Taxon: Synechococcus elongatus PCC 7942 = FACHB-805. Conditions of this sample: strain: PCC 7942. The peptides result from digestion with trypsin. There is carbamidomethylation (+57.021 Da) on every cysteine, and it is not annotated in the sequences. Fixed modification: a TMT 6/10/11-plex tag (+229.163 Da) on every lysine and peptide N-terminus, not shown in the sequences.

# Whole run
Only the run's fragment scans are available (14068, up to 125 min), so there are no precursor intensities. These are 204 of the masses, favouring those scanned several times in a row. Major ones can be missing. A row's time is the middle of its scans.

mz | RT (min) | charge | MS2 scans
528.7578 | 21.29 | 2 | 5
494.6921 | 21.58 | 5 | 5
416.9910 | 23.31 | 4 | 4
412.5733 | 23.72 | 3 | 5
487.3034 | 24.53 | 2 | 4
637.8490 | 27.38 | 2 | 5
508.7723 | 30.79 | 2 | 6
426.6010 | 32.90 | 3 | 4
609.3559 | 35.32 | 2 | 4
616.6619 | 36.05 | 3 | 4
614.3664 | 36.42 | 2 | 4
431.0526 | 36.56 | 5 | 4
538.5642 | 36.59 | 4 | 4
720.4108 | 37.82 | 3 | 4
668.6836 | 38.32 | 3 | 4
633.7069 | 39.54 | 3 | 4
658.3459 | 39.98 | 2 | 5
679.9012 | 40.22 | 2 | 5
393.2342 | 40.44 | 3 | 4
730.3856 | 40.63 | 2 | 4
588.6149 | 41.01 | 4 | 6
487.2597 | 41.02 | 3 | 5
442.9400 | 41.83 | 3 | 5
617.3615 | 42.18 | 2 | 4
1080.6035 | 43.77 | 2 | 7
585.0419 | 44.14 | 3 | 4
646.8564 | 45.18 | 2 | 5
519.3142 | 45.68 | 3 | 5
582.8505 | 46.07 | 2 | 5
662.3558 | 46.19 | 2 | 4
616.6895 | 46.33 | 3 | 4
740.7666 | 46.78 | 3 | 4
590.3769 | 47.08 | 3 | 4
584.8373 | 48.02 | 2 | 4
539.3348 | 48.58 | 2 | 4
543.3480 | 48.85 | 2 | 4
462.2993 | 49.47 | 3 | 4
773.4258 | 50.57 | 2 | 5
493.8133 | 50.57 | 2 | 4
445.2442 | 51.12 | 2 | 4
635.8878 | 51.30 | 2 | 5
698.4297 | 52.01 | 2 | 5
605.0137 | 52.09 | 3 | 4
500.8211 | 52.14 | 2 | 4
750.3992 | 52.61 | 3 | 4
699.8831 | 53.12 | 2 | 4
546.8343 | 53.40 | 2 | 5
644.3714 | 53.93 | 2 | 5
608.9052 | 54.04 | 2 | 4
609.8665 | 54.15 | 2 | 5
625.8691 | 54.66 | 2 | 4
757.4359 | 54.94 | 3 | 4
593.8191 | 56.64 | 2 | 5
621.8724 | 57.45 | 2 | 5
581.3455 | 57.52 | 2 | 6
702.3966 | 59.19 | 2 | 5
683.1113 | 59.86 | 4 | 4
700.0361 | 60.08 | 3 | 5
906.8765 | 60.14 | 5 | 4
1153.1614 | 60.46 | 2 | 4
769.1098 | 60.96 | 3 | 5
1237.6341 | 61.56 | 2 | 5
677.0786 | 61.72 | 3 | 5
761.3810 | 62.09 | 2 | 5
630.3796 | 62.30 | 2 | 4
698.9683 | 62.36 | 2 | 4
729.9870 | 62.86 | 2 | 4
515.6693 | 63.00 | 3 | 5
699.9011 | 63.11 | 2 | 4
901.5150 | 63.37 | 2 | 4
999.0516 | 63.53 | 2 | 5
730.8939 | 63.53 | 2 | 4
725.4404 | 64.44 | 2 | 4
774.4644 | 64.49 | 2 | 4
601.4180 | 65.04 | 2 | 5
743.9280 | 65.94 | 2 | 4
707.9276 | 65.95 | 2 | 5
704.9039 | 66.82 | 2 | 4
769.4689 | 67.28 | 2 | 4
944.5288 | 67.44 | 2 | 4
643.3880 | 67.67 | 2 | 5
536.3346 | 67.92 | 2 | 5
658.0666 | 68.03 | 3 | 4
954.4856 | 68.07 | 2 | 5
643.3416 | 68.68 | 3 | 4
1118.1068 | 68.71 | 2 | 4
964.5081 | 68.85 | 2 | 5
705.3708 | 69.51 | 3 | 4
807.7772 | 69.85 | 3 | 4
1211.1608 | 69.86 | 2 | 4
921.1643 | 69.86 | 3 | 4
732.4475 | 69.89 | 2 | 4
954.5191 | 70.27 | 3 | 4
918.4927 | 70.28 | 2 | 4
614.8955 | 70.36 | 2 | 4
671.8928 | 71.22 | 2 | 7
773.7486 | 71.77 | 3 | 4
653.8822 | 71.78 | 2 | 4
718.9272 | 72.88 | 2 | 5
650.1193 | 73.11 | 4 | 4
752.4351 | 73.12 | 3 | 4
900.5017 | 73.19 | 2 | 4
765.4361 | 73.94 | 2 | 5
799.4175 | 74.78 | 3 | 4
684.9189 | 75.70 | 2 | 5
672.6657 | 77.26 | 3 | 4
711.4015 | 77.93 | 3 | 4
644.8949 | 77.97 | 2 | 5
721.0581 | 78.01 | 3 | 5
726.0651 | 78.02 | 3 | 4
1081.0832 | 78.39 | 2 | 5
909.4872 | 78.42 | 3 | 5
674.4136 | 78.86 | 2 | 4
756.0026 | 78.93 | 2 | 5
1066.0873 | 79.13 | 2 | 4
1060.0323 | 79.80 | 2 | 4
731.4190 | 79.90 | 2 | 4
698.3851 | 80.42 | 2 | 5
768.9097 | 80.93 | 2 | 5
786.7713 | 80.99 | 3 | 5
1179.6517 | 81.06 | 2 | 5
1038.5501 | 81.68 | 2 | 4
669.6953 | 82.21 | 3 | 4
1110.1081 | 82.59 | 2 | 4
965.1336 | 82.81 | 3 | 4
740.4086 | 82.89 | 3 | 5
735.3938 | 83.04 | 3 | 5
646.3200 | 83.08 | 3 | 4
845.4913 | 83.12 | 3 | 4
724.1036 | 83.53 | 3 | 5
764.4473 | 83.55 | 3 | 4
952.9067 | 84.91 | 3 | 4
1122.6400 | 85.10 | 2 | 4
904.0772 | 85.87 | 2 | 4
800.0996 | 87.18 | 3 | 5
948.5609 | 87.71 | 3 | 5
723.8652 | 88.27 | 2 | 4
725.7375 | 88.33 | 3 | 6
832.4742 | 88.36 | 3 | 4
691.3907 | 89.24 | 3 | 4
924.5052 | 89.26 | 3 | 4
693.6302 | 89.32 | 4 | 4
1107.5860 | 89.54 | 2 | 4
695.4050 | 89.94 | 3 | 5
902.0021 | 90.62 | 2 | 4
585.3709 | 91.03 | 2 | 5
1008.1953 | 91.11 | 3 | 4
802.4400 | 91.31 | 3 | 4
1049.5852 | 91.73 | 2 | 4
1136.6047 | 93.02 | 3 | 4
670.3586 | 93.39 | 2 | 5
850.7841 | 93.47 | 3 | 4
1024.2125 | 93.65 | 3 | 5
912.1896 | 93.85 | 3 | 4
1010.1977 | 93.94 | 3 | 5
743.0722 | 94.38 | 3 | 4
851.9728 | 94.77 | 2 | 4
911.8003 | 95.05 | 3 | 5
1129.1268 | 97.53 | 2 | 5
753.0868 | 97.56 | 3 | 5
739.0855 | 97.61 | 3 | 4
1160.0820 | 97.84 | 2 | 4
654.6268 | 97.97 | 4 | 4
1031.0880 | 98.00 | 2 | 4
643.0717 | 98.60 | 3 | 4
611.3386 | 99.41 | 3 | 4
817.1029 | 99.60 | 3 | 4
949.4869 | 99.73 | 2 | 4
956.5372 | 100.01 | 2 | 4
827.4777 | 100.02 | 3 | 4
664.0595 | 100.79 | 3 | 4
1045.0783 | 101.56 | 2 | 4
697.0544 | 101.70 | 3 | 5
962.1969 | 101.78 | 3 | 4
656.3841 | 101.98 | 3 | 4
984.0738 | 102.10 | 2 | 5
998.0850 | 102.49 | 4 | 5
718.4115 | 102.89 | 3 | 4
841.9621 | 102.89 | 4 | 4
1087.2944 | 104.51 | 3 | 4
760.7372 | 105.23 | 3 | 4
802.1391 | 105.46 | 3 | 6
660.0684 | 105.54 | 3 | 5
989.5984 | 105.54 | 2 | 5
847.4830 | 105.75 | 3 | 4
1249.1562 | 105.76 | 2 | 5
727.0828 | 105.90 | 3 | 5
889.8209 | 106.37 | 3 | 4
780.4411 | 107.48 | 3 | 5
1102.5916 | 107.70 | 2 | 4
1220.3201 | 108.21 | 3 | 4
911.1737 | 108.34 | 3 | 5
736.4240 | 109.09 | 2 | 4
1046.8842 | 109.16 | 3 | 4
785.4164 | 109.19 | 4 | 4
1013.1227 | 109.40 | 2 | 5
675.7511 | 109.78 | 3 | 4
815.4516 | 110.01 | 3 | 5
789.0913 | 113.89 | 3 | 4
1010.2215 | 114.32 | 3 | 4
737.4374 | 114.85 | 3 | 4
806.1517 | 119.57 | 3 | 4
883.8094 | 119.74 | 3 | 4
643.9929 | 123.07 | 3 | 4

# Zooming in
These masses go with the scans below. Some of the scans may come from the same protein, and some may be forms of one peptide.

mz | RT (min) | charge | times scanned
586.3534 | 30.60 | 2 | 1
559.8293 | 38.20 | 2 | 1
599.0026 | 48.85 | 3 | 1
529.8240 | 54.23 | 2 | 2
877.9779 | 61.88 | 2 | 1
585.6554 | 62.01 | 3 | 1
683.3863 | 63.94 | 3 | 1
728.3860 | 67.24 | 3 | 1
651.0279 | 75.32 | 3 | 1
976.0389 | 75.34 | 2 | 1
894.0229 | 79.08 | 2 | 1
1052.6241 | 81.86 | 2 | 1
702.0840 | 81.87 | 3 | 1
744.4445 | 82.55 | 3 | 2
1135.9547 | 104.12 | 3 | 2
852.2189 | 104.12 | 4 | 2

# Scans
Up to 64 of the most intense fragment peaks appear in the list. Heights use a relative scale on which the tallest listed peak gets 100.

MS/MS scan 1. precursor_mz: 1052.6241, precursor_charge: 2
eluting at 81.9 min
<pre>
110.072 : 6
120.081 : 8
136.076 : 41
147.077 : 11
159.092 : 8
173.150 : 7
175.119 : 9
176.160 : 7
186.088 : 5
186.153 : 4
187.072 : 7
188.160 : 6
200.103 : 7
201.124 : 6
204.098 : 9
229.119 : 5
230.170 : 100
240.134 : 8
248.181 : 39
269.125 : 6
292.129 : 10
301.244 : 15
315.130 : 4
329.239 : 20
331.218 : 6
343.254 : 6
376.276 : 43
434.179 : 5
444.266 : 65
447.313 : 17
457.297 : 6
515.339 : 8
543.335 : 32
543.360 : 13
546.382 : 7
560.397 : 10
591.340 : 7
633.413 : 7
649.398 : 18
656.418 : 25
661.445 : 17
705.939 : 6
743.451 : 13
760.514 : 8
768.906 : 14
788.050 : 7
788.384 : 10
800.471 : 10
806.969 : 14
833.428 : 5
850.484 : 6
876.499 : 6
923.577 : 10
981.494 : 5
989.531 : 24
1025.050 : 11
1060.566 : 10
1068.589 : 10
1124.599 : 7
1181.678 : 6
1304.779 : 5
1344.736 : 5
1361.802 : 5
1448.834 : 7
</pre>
Sequence: VDVISGPGNIYVTLAK - 0.99
Source protein: Histidinol dehydrogenase (hisD, Q5MZ26)
What each peak is: 230.170 = intact tag, 444.266 = b(2), 376.276 = y(1), 136.076 = imm(Y), 543.335 = b(3), 656.418 = b(4), 329.239 = b(1), 661.445 = y(4), 447.313 = y(2), 301.244 = a(1), 743.451 = b(5), 923.577 = y(6), 1068.589 = b(9), 560.397 = y(3), 800.471 = b(6), 760.514 = y(5), 515.339 = a(3), 1448.834 = y(12), 201.124 = int(IS), 1181.678 = b(10), 269.125 = int(PGN), 1361.802 = y(11), 1304.779 = y(10), 1344.736 = b(11)

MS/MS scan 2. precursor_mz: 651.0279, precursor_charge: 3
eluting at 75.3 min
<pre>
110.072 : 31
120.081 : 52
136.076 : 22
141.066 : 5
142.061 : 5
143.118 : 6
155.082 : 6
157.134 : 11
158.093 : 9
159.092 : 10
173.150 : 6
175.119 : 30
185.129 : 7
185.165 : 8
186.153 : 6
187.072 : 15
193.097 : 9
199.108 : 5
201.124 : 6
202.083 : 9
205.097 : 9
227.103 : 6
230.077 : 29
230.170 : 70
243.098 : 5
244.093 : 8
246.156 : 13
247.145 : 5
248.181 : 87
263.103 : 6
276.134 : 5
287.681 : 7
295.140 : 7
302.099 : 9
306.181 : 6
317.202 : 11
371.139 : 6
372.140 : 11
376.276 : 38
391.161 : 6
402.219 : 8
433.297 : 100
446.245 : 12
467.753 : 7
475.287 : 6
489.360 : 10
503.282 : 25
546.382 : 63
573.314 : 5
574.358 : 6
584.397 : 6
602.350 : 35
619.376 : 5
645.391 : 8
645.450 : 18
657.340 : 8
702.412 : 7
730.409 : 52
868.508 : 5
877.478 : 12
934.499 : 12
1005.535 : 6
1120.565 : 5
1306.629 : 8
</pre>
Sequence: SWVQFGADGEVLGK - 0.99
Source protein: Histidinol dehydrogenase (hisD, Q5MZ26)
What each peak is: 433.297 = y(2), 230.170 = intact tag, 546.382 = y(3), 120.081 = imm(F), 730.409 = b(4), 376.276 = y(1), 602.350 = b(3), 503.282 = b(2), 645.450 = y(4), 187.072 = int(AD), 934.499 = b(6), 877.478 = b(5), 317.202 = b(1), 159.092 = imm(W), 302.099 = int(DGE), 205.097 = int(FG), 244.093 = int(GAD), 1306.629 = b(10), 702.412 = a(4), 391.161 = int(FGAD), 1005.535 = b(7), 475.287 = a(2), 574.358 = a(3), 1120.565 = b(8), 276.134 = int(QF)

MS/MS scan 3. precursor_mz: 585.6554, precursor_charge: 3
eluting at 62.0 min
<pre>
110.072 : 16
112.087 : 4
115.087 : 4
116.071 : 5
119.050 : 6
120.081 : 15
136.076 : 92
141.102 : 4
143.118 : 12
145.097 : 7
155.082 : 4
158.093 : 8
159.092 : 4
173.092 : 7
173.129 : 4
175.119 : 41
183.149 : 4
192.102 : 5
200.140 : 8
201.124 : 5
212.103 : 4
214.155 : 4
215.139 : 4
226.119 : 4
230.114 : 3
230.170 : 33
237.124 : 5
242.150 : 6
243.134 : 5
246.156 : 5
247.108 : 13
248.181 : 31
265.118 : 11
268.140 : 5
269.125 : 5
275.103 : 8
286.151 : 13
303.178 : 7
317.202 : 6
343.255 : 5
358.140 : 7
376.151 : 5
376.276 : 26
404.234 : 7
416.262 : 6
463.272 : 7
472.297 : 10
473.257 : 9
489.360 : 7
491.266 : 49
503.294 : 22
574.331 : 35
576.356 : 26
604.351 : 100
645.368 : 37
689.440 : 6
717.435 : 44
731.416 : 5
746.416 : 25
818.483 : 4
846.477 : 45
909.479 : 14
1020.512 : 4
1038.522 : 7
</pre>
Sequence: SSSLIEYTAASLQR - 0.99
Source protein: Histidinol dehydrogenase (hisD, Q5MZ26)
What each peak is: 604.351 = b(4), 136.076 = imm(Y), 491.266 = b(3), 846.477 = b(6), 717.435 = b(5), 175.119 = y(1), 645.368 = y(6), 574.331 = y(5), 230.170 = intact tag, 576.356 = a(4), 746.416 = y(7), 503.294 = y(4), 909.479 = y(8), 286.151 = y(2)-NH3, 247.108 = int(YT-H2O), 265.118 = int(YT), 473.257 = b(3)-H2O, 158.093 = y(1)-NH3, 1038.522 = y(9), 463.272 = a(3), 173.092 = int(TA), 303.178 = y(2), 404.234 = b(2), 145.097 = int(TA-CO), 416.262 = y(3), 689.440 = a(5), 242.150 = int(LQ), 317.202 = b(1), 237.124 = int(YT-CO), 243.134 = int(IE), 201.124 = int(SL), 1020.512 = y(9)-H2O, 818.483 = a(6), 112.087 = imm(R-NH3), 173.129 = int(SL-CO), 214.155 = int(LQ-CO), 155.082 = int(TA-H2O), 215.139 = int(IE-CO), 212.103 = int(AAS-H2O), 230.114 = int(AAS)

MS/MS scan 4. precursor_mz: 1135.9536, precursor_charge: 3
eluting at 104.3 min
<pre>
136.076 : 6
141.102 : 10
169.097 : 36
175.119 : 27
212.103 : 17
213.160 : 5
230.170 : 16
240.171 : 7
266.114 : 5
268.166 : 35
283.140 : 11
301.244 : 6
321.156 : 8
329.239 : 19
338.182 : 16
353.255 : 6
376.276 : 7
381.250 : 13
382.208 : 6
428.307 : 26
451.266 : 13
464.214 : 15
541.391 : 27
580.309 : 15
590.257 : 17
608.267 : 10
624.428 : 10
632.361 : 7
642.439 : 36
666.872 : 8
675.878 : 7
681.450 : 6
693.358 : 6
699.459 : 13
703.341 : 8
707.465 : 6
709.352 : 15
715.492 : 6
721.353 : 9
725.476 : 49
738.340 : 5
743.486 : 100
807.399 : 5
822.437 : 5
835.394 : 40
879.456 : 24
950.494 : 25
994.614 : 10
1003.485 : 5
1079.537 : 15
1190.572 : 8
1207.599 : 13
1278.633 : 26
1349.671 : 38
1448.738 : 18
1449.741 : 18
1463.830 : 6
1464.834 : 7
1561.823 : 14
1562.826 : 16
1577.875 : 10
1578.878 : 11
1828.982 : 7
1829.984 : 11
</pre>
Sequence: VVITTPPGPDGSLNPAVLVAAQEAGIEEIYR - 0.99
Source protein: Histidinol dehydrogenase (hisD, Q5MZ26)
What each peak is: 743.486 = b(5), 725.476 = b(5)-H2O, 1349.671 = y(12), 169.097 = int(PA), 642.439 = b(4), 268.166 = int(PAV), 175.119 = y(1), 541.391 = b(3), 428.307 = b(2), 1278.633 = y(11), 950.494 = y(8), 879.456 = y(7), 329.239 = b(1), 1449.741 = y(13) iso1, 1448.738 = y(13), 212.103 = int(NP), 1562.826 = y(14) iso1, 230.170 = intact tag, 338.182 = y(2), 464.214 = int(PPGPD), 580.309 = y(4), 709.352 = y(5), 1079.537 = y(9), 1561.823 = y(14), 451.266 = y(3), 381.250 = int(PAVL), 1207.599 = y(10), 1578.878 = b(14) iso1, 1829.984 = y(17) iso1, 283.140 = int(NPA), 994.614 = b(8), 1577.875 = b(14), 141.102 = int(PA-CO), 624.428 = b(4)-H2O, 321.156 = y(2)-NH3, 1190.572 = y(10)-NH3, 1828.982 = y(17), 1464.834 = b(13) iso1, 715.492 = a(5), 382.208 = int(NPAV), 1463.830 = b(13), 301.244 = a(1), 136.076 = imm(Y), 822.437 = y(6), 213.160 = int(VI)

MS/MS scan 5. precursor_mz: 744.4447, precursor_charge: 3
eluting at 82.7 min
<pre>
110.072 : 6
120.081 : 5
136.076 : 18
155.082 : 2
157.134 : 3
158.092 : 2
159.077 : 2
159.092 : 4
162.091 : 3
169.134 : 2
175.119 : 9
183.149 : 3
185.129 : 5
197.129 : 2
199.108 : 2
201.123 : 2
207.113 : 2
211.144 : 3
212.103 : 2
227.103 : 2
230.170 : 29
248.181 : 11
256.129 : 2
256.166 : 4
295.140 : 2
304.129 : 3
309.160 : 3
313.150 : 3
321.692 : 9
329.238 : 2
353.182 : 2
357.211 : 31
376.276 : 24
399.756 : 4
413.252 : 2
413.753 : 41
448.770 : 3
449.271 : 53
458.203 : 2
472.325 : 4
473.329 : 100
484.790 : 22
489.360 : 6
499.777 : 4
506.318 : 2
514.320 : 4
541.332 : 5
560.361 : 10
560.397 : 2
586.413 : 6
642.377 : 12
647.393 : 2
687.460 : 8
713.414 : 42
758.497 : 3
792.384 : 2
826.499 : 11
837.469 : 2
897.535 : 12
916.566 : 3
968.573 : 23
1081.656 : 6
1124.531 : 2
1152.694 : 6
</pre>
Sequence: VGGAQAIAALAYGTATIPK - 0.99
Source protein: Histidinol dehydrogenase (hisD, Q5MZ26)
What each peak is: 473.329 = y(2), 713.414 = b(6), 230.170 = intact tag, 376.276 = y(1), 968.573 = b(9), 136.076 = imm(Y), 642.377 = b(5), 897.535 = b(8), 826.499 = b(7), 687.460 = y(4), 586.413 = y(3), 1081.656 = b(10), 1152.694 = b(11), 185.129 = int(AI), 256.166 = int(AIA), 514.320 = b(4), 916.566 = y(7), 758.497 = y(5), 157.134 = int(AI-CO), 183.149 = int(IP-CO), 211.144 = int(IP), 329.238 = b(1), 159.077 = int(GT)

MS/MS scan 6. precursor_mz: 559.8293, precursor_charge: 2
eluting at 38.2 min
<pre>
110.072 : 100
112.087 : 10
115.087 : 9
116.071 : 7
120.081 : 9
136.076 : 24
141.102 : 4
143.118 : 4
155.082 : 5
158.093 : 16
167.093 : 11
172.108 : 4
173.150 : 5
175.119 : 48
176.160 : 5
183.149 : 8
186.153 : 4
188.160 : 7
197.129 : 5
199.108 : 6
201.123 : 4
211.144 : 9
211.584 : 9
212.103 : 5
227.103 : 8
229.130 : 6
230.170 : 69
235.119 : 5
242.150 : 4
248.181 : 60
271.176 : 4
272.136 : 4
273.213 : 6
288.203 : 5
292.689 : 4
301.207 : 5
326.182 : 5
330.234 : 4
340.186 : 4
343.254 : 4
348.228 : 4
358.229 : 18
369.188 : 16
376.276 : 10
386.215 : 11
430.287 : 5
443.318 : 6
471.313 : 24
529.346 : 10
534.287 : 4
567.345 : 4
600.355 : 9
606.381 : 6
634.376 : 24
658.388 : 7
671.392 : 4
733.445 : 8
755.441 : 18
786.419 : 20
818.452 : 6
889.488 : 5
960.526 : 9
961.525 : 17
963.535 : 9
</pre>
Sequence: AGLYVPGGR - 0.99
Source protein: Histidinol dehydrogenase (hisD, Q5MZ26)
What each peak is: 230.170 = intact tag, 175.119 = y(1), 136.076 = imm(Y), 471.313 = b(3), 634.376 = b(4), 358.229 = b(2), 158.093 = y(1)-NH3, 369.188 = y(4)-NH3, 386.215 = y(4), 112.087 = imm(R-NH3), 733.445 = b(5), 606.381 = a(4), 443.318 = a(3), 273.213 = a(1), 818.452 = y(8), 301.207 = b(1), 212.103 = int(PGG), 330.234 = a(2), 272.136 = y(3)-NH3
Likely interfering peptide: QIEADHPELQLR/3 at m/z 559.98, with 288.203 = y(2), 529.346 = y(4), 600.355 = b(3), 658.388 = y(5), 671.392 = b(4), 755.441 = y(6), 786.419 = b(5)

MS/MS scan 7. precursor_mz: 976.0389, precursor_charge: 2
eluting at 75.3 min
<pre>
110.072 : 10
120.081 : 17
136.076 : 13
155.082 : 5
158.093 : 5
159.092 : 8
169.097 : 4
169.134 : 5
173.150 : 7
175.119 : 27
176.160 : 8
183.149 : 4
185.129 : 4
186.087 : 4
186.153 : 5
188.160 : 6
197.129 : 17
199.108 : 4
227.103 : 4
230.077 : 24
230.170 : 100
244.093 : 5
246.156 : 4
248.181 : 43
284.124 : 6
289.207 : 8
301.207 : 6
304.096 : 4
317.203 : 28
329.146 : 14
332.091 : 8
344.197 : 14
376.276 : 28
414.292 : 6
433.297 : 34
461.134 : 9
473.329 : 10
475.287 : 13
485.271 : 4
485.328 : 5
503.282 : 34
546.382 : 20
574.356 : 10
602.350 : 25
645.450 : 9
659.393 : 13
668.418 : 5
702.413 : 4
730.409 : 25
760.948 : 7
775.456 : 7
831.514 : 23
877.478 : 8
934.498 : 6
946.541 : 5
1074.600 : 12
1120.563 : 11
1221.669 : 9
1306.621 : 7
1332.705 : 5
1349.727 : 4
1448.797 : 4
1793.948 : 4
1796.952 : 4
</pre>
Same neutral mass as scan 2, at another charge and at about the same time. Recurring here: that scan's b(5), b(6), b(8), b(10), y(1), y(2), y(3) and y(4).
Sequence: SWVQFGADGEVLGK - 0.99
Source protein: Histidinol dehydrogenase (hisD, Q5MZ26)
What each peak is: 230.170 = intact tag, 503.282 = b(2), 433.297 = y(2), 376.276 = y(1), 317.203 = b(1), 602.350 = b(3), 730.409 = b(4), 831.514 = y(6), 546.382 = y(3), 120.081 = imm(F), 475.287 = a(2), 1074.600 = y(9), 1120.563 = b(8), 574.356 = a(3), 645.450 = y(4), 1221.669 = y(10), 289.207 = a(1), 159.092 = imm(W), 877.478 = b(5), 1306.621 = b(10), 934.498 = b(6), 244.093 = int(GAD), 1332.705 = y(11)-NH3, 946.541 = y(7), 702.413 = a(4), 1349.727 = y(11), 1448.797 = y(12), 485.271 = b(2)-H2O

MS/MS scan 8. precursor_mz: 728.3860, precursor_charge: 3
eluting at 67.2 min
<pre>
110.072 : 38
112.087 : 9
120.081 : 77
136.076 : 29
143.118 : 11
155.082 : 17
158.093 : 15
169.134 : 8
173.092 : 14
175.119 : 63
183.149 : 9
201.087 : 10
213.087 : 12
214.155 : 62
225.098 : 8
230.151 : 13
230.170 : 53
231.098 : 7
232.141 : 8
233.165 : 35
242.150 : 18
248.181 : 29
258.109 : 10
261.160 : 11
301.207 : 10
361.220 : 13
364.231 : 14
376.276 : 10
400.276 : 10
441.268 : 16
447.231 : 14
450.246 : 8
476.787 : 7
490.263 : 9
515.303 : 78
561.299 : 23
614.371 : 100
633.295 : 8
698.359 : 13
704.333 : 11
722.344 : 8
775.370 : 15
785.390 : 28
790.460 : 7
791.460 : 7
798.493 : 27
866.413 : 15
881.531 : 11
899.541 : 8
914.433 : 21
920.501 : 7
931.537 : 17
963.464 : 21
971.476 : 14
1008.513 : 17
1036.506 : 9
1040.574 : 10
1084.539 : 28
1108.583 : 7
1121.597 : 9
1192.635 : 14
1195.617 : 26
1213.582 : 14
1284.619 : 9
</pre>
Sequence: AVDVLATAEGLESHAESVR - 0.99
Source protein: Histidinol dehydrogenase (hisD, Q5MZ26)
What each peak is: 614.371 = b(4), 515.303 = b(3), 175.119 = y(1), 230.170 = intact tag, 110.072 = imm(H), 785.390 = y(7), 1084.539 = y(10), 798.493 = b(6), 561.299 = y(5), 914.433 = y(8), 155.082 = int(AT-H2O), 158.093 = y(1)-NH3, 1213.582 = y(11), 173.092 = int(AT), 361.220 = y(3), 698.359 = y(6), 881.531 = b(7)-H2O, 301.207 = b(1), 201.087 = int(AE), 258.109 = int(AEG), 400.276 = b(2), 490.263 = y(4), 1284.619 = y(12), 112.087 = imm(R-NH3), 225.098 = int(SH), 899.541 = b(7)

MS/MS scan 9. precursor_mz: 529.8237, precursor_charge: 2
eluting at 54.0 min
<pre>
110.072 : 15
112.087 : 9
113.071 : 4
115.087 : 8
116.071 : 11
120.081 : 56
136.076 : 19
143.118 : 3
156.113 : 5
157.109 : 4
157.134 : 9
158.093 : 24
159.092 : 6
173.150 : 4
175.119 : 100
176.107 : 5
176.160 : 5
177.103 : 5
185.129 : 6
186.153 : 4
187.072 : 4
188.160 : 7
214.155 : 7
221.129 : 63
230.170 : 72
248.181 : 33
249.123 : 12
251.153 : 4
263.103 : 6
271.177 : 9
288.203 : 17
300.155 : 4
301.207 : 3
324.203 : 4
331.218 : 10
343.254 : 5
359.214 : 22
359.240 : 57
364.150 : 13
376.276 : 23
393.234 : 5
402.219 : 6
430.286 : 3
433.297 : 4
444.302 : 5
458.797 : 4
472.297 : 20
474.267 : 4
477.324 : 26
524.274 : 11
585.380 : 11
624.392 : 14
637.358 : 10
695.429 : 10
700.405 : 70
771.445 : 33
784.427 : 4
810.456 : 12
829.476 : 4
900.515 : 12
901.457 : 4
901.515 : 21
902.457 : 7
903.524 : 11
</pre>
Sequence: ELLDAIR - 0.98
Source protein: Histidinol dehydrogenase (hisD, Q5MZ26)
What each peak is: 175.119 = y(1), 230.170 = intact tag, 700.405 = b(4), 359.240 = y(3), 771.445 = b(5), 158.093 = y(1)-NH3, 359.214 = b(1), 472.297 = b(2), 288.203 = y(2), 585.380 = b(3), 331.218 = a(1), 112.087 = imm(R-NH3), 271.177 = y(2)-NH3, 444.302 = a(2), 300.155 = int(LDA), 474.267 = y(4), 157.109 = y(1)-H2O

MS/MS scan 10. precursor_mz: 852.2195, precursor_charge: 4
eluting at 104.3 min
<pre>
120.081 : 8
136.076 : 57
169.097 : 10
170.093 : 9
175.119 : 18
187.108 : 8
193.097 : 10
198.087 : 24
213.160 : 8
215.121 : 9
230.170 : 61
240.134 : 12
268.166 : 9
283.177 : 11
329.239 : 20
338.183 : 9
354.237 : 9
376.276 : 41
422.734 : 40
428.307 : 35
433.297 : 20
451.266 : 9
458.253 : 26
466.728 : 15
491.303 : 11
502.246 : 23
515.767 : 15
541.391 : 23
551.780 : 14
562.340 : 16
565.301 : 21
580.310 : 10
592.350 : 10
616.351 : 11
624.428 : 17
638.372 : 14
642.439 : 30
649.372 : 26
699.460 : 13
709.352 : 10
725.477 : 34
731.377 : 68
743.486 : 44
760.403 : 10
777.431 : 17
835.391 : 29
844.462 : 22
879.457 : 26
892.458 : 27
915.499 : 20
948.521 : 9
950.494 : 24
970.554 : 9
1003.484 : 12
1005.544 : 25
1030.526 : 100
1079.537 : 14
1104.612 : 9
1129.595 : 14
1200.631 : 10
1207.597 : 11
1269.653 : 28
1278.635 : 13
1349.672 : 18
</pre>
Same neutral mass as scan 4, at another charge and at about the same time. The peaks in common include that scan's y(4), y(5), y(7), y(8), y(9), y(10), y(11) and y(12).
Sequence: VVITTPPGPDGSLNPAVLVAAQEAGIEEIYR - 0.99
Source protein: Histidinol dehydrogenase (hisD, Q5MZ26)
What each peak is: 230.170 = intact tag, 136.076 = imm(Y), 743.486 = b(5), 428.307 = b(2), 725.477 = b(5)-H2O, 642.439 = b(4), 879.457 = y(7), 950.494 = y(8), 541.391 = b(3), 329.239 = b(1), 175.119 = y(1), 1349.672 = y(12), 624.428 = b(4)-H2O, 1079.537 = y(9), 1278.635 = y(11), 1207.597 = y(10), 580.310 = y(4), 709.352 = y(5), 268.166 = int(PAV), 338.183 = y(2), 451.266 = y(3)

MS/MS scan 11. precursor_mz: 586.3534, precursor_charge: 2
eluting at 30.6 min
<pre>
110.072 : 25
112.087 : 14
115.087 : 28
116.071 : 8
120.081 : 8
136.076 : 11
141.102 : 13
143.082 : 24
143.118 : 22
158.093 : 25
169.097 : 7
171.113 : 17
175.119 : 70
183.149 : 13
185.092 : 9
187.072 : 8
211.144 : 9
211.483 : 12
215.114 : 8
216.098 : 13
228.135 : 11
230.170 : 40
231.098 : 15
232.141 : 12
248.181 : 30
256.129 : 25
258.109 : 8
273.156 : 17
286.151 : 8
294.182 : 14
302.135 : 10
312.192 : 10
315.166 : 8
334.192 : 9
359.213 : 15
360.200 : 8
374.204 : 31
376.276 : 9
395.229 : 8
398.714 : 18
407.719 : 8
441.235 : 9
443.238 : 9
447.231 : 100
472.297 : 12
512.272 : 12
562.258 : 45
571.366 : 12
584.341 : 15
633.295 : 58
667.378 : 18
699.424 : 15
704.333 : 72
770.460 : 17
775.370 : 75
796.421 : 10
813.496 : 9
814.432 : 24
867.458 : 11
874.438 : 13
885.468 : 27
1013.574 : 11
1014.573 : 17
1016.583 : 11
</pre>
Sequence: EIVQAVQR - 0.90
Source protein: Histidinol dehydrogenase (hisD, Q5MZ26)
What each peak is: 175.119 = y(1), 230.170 = intact tag, 158.093 = y(1)-NH3, 770.460 = b(5), 699.424 = b(4), 359.213 = b(1), 112.087 = imm(R-NH3), 472.297 = b(2), 571.366 = b(3), 813.496 = y(7), 286.151 = y(2)-NH3

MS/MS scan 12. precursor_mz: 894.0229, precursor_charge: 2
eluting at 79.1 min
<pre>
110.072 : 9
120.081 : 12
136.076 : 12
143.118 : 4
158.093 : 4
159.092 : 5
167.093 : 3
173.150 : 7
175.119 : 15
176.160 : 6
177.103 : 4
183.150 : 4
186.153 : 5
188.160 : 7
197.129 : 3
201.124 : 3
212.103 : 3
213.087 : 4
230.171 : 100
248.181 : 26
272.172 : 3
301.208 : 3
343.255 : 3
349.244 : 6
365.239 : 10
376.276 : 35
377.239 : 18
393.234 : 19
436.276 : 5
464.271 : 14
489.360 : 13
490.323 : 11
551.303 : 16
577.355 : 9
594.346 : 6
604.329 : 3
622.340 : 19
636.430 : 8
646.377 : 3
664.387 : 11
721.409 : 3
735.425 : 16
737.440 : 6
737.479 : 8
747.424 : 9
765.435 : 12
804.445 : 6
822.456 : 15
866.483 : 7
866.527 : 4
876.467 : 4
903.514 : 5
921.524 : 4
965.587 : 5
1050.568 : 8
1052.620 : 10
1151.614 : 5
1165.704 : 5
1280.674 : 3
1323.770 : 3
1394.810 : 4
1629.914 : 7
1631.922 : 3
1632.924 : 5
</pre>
Sequence: YASALSVETFLK - 0.99
Source protein: Histidinol dehydrogenase (hisD, Q5MZ26)
What each peak is: 230.171 = intact tag, 376.276 = y(1), 393.234 = b(1), 622.340 = b(4), 551.303 = b(3), 735.425 = b(5), 822.456 = b(6), 464.271 = b(2), 489.360 = y(2), 120.081 = imm(F), 136.076 = imm(Y), 365.239 = a(1), 1052.620 = y(7), 1050.568 = b(8), 737.479 = y(4), 636.430 = y(3), 804.445 = b(6)-H2O, 594.346 = a(4), 1151.614 = b(9), 903.514 = b(7)-H2O, 436.276 = a(2), 965.587 = y(6), 1165.704 = y(8), 866.527 = y(5), 1394.810 = y(11), 921.524 = b(7), 1323.770 = y(10), 604.329 = b(4)-H2O, 201.124 = int(LS), 1280.674 = b(10)-H2O

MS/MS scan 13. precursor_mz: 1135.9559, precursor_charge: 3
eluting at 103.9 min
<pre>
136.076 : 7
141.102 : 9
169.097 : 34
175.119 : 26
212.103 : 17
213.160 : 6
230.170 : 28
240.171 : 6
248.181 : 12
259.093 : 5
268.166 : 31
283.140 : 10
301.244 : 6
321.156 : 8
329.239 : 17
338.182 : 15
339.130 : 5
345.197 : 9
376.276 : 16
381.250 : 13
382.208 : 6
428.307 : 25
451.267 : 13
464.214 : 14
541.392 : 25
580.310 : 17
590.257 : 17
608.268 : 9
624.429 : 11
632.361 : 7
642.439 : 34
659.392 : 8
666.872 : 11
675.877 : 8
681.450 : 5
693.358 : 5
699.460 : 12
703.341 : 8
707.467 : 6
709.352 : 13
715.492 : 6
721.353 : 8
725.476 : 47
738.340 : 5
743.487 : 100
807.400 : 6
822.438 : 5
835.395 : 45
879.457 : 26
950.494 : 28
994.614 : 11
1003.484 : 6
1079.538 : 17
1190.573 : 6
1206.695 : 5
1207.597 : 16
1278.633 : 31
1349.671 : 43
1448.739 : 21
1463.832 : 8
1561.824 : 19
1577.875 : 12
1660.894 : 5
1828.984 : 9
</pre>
The same neutral mass as scan 10, in a different charge state and at about the same time. The peaks in common include that scan's y(4), y(5), y(7), y(8), y(9), y(10), y(11) and y(12).
Sequence: VVITTPPGPDGSLNPAVLVAAQEAGIEEIYR - 0.99
Source protein: Histidinol dehydrogenase (hisD, Q5MZ26)
What each peak is: 743.487 = b(5), 725.476 = b(5)-H2O, 1349.671 = y(12), 169.097 = int(PA), 642.439 = b(4), 268.166 = int(PAV), 1278.633 = y(11), 950.494 = y(8), 230.170 = intact tag, 175.119 = y(1), 879.457 = y(7), 541.392 = b(3), 428.307 = b(2), 1448.739 = y(13), 1561.824 = y(14), 580.310 = y(4), 329.239 = b(1), 212.103 = int(NP), 1079.538 = y(9), 1207.597 = y(10), 338.182 = y(2), 464.214 = int(PPGPD), 709.352 = y(5), 381.250 = int(PAVL), 451.267 = y(3), 1577.875 = b(14), 994.614 = b(8), 624.429 = b(4)-H2O, 283.140 = int(NPA), 1828.984 = y(17), 141.102 = int(PA-CO), 1463.832 = b(13), 321.156 = y(2)-NH3, 136.076 = imm(Y), 715.492 = a(5), 1190.573 = y(10)-NH3, 382.208 = int(NPAV), 301.244 = a(1), 213.160 = int(VI), 1660.894 = y(15), 1206.695 = b(10), 822.438 = y(6), 259.093 = int(EE)

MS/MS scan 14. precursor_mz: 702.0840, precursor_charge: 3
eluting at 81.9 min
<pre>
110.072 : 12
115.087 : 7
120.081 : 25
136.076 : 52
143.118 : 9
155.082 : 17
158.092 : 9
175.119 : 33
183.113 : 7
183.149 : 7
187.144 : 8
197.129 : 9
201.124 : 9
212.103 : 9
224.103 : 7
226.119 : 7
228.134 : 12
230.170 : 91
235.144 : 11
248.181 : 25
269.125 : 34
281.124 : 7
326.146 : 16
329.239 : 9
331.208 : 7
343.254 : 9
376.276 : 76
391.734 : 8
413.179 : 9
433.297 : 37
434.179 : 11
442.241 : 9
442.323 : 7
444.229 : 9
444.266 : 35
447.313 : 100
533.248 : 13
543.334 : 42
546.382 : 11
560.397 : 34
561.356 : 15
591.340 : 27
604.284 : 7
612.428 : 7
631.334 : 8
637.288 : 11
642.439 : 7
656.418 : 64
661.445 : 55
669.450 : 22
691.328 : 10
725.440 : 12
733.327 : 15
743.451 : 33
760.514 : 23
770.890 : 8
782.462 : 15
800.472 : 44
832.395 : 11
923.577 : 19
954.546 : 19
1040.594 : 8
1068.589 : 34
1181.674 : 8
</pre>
The same neutral mass as scan 1, at another charge and at about the same time. The peaks in common include scan 1's b(9), b(10), y(1), y(2), y(3), y(4), y(5) and y(6).
Sequence: VDVISGPGNIYVTLAK - 0.99
Source protein: Histidinol dehydrogenase (hisD, Q5MZ26)
What each peak is: 447.313 = y(2), 230.170 = intact tag, 376.276 = y(1), 656.418 = b(4), 661.445 = y(4), 136.076 = imm(Y), 800.472 = b(6), 543.334 = b(3), 444.266 = b(2), 269.125 = int(PGN), 1068.589 = b(9), 560.397 = y(3), 743.451 = b(5), 760.514 = y(5), 954.546 = b(8), 923.577 = y(6), 155.082 = int(GP), 326.146 = int(GPGN), 782.462 = b(6)-H2O, 725.440 = b(5)-H2O, 228.134 = int(NI), 212.103 = int(GPG), 329.239 = b(1), 201.124 = int(IS), 1181.674 = b(10), 1040.594 = a(9), 183.113 = int(IS-H2O)

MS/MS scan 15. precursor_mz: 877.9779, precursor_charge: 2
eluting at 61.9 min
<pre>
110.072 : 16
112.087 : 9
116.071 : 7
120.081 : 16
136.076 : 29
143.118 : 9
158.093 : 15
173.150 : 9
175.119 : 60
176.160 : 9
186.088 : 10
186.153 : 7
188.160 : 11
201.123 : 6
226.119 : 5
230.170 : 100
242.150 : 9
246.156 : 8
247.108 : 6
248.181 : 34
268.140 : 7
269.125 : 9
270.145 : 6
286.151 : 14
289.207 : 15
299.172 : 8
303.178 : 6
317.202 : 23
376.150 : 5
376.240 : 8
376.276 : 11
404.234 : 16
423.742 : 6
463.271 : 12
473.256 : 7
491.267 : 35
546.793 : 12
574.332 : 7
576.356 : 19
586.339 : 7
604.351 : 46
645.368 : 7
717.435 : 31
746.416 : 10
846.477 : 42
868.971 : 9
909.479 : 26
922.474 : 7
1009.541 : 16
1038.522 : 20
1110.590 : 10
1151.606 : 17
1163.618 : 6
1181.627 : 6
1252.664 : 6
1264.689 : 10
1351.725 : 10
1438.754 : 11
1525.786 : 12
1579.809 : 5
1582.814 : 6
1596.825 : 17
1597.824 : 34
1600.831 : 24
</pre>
The same neutral mass as scan 3, in a different charge state and at about the same time. Shared peaks include that scan's b(6), y(1), y(2), y(5), y(6), y(7), y(8) and y(9).
Sequence: SSSLIEYTAASLQR - 0.99
Source protein: Histidinol dehydrogenase (hisD, Q5MZ26)
What each peak is: 230.170 = intact tag, 175.119 = y(1), 604.351 = b(4), 846.477 = b(6), 491.267 = b(3), 717.435 = b(5), 136.076 = imm(Y), 909.479 = y(8), 317.202 = b(1), 1038.522 = y(9), 576.356 = a(4), 1151.606 = y(10), 1009.541 = b(7), 404.234 = b(2), 289.207 = a(1), 158.093 = y(1)-NH3, 286.151 = y(2)-NH3, 463.271 = a(3), 1438.754 = y(13), 746.416 = y(7), 1110.590 = b(8), 1351.725 = y(12), 1264.689 = y(11), 112.087 = imm(R-NH3), 242.150 = int(LQ), 868.971 = prec-H2O^2+, 376.240 = a(2), 645.368 = y(6), 586.339 = b(4)-H2O, 473.256 = b(3)-H2O, 574.332 = y(5), 303.178 = y(2), 1163.618 = b(9)-H2O, 1252.664 = b(10), 1181.627 = b(9), 201.123 = int(SL)

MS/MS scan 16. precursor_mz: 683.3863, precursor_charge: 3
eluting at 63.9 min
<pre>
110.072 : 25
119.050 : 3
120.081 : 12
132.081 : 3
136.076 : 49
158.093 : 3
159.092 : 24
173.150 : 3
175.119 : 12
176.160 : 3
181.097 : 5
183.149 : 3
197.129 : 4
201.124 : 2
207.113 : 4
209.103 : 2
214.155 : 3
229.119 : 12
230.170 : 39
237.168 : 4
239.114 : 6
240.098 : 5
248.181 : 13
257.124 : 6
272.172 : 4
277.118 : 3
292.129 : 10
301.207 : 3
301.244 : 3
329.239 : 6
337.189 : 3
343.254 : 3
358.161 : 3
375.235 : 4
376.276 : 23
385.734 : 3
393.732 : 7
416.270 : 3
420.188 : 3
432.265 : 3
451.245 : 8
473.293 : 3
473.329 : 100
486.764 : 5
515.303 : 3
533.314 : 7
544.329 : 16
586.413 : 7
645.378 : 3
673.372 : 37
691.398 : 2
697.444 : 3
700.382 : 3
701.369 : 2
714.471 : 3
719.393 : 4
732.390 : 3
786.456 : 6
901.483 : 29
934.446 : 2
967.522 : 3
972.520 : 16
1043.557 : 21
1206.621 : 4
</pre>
Sequence: VSGAELDAAYQQIPK - 0.99
Source protein: Histidinol dehydrogenase (hisD, Q5MZ26)
What each peak is: 473.329 = y(2), 136.076 = imm(Y), 230.170 = intact tag, 673.372 = b(5), 901.483 = b(7), 376.276 = y(1), 1043.557 = b(9), 972.520 = b(8), 544.329 = b(4), 229.119 = int(LD), 292.129 = int(YQ), 586.413 = y(3), 257.124 = int(QQ), 329.239 = b(1), 786.456 = b(6), 1206.621 = b(10), 237.168 = y(2)^2+, 358.161 = int(ELD), 714.471 = y(4), 473.293 = b(3), 416.270 = b(2), 697.444 = y(4)-NH3, 301.244 = a(1), 420.188 = int(YQQ), 645.378 = a(5), 201.124 = int(LD-CO)

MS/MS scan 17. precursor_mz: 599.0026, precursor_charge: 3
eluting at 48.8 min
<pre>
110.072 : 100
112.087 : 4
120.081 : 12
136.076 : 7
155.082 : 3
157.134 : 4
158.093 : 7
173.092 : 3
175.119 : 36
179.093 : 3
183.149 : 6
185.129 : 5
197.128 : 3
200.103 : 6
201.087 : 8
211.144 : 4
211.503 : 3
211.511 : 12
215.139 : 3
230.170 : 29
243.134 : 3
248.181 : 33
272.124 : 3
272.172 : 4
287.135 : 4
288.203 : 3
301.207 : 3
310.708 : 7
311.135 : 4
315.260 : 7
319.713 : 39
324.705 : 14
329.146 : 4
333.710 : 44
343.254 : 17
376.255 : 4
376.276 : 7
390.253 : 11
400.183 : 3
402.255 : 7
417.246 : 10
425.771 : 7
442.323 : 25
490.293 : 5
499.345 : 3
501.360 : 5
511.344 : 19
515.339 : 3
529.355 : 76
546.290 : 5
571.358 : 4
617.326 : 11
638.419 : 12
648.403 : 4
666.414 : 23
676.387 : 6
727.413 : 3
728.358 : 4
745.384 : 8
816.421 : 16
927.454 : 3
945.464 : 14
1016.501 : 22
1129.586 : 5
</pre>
Sequence: IVSHLAEAQAELER - 0.99
Source protein: Histidinol dehydrogenase (hisD, Q5MZ26)
What each peak is: 110.072 = imm(H), 529.355 = b(3), 333.710 = b(4)^2+, 175.119 = y(1), 230.170 = intact tag, 442.323 = b(2), 666.414 = b(4), 1016.501 = y(9), 511.344 = b(3)-H2O, 343.254 = b(1), 816.421 = y(7), 324.705 = b(4)-H2O^2+, 945.464 = y(8), 638.419 = a(4), 617.326 = y(5), 390.253 = b(5)^2+, 417.246 = y(3), 745.384 = y(6), 201.087 = int(AE), 158.093 = y(1)-NH3, 315.260 = a(1), 425.771 = b(6)^2+, 200.103 = int(AQ), 1129.586 = y(10), 185.129 = int(LA), 546.290 = y(4), 501.360 = a(3), 490.293 = b(7)^2+, 648.403 = b(4)-H2O, 112.087 = imm(R-NH3), 311.135 = int(EAQ-H2O), 329.146 = int(EAQ), 728.358 = y(6)-NH3, 287.135 = y(2)-NH3, 157.134 = int(LA-CO), 243.134 = int(EL), 927.454 = y(8)-H2O, 215.139 = int(EL-CO), 400.183 = int(AEAQ), 173.092 = int(AE-CO), 272.124 = int(AEA)

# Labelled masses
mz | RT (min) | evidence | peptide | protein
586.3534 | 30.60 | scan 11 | EIVQAVQR | hisD
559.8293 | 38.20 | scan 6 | AGLYVPGGR | hisD
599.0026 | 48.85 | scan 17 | IVSHLAEAQAELER | hisD
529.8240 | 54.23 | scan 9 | ELLDAIR | hisD
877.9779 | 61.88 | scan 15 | SSSLIEYTAASLQR | hisD
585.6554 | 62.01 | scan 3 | SSSLIEYTAASLQR | hisD
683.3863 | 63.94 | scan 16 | VSGAELDAAYQQIPK | hisD
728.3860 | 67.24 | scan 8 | AVDVLATAEGLESHAESVR | hisD
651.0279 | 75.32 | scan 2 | SWVQFGADGEVLGK | hisD
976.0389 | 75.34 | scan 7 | SWVQFGADGEVLGK | hisD
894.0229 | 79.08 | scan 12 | YASALSVETFLK | hisD
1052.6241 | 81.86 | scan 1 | VDVISGPGNIYVTLAK | hisD
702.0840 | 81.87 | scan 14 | VDVISGPGNIYVTLAK | hisD
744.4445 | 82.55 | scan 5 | VGGAQAIAALAYGTATIPK | hisD
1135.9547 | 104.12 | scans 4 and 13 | VVITTPPGPDGSLNPAVLVAAQEAGIEEIYR | hisD
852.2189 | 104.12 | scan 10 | VVITTPPGPDGSLNPAVLVAAQEAGIEEIYR | hisD

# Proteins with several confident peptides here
- Scans 1, 2, 3, 4, 5, 6, 7, 8, 9, 10, 11, 12, 13, 14, 15, 16 and 17: 12 peptides of Histidinol dehydrogenase (hisD, Q5MZ26). These scans cover residues 4-17, 36-43, 68-89, 106-119, 127-135, 157-222, 379-404 and 408-426 of its 434 residues.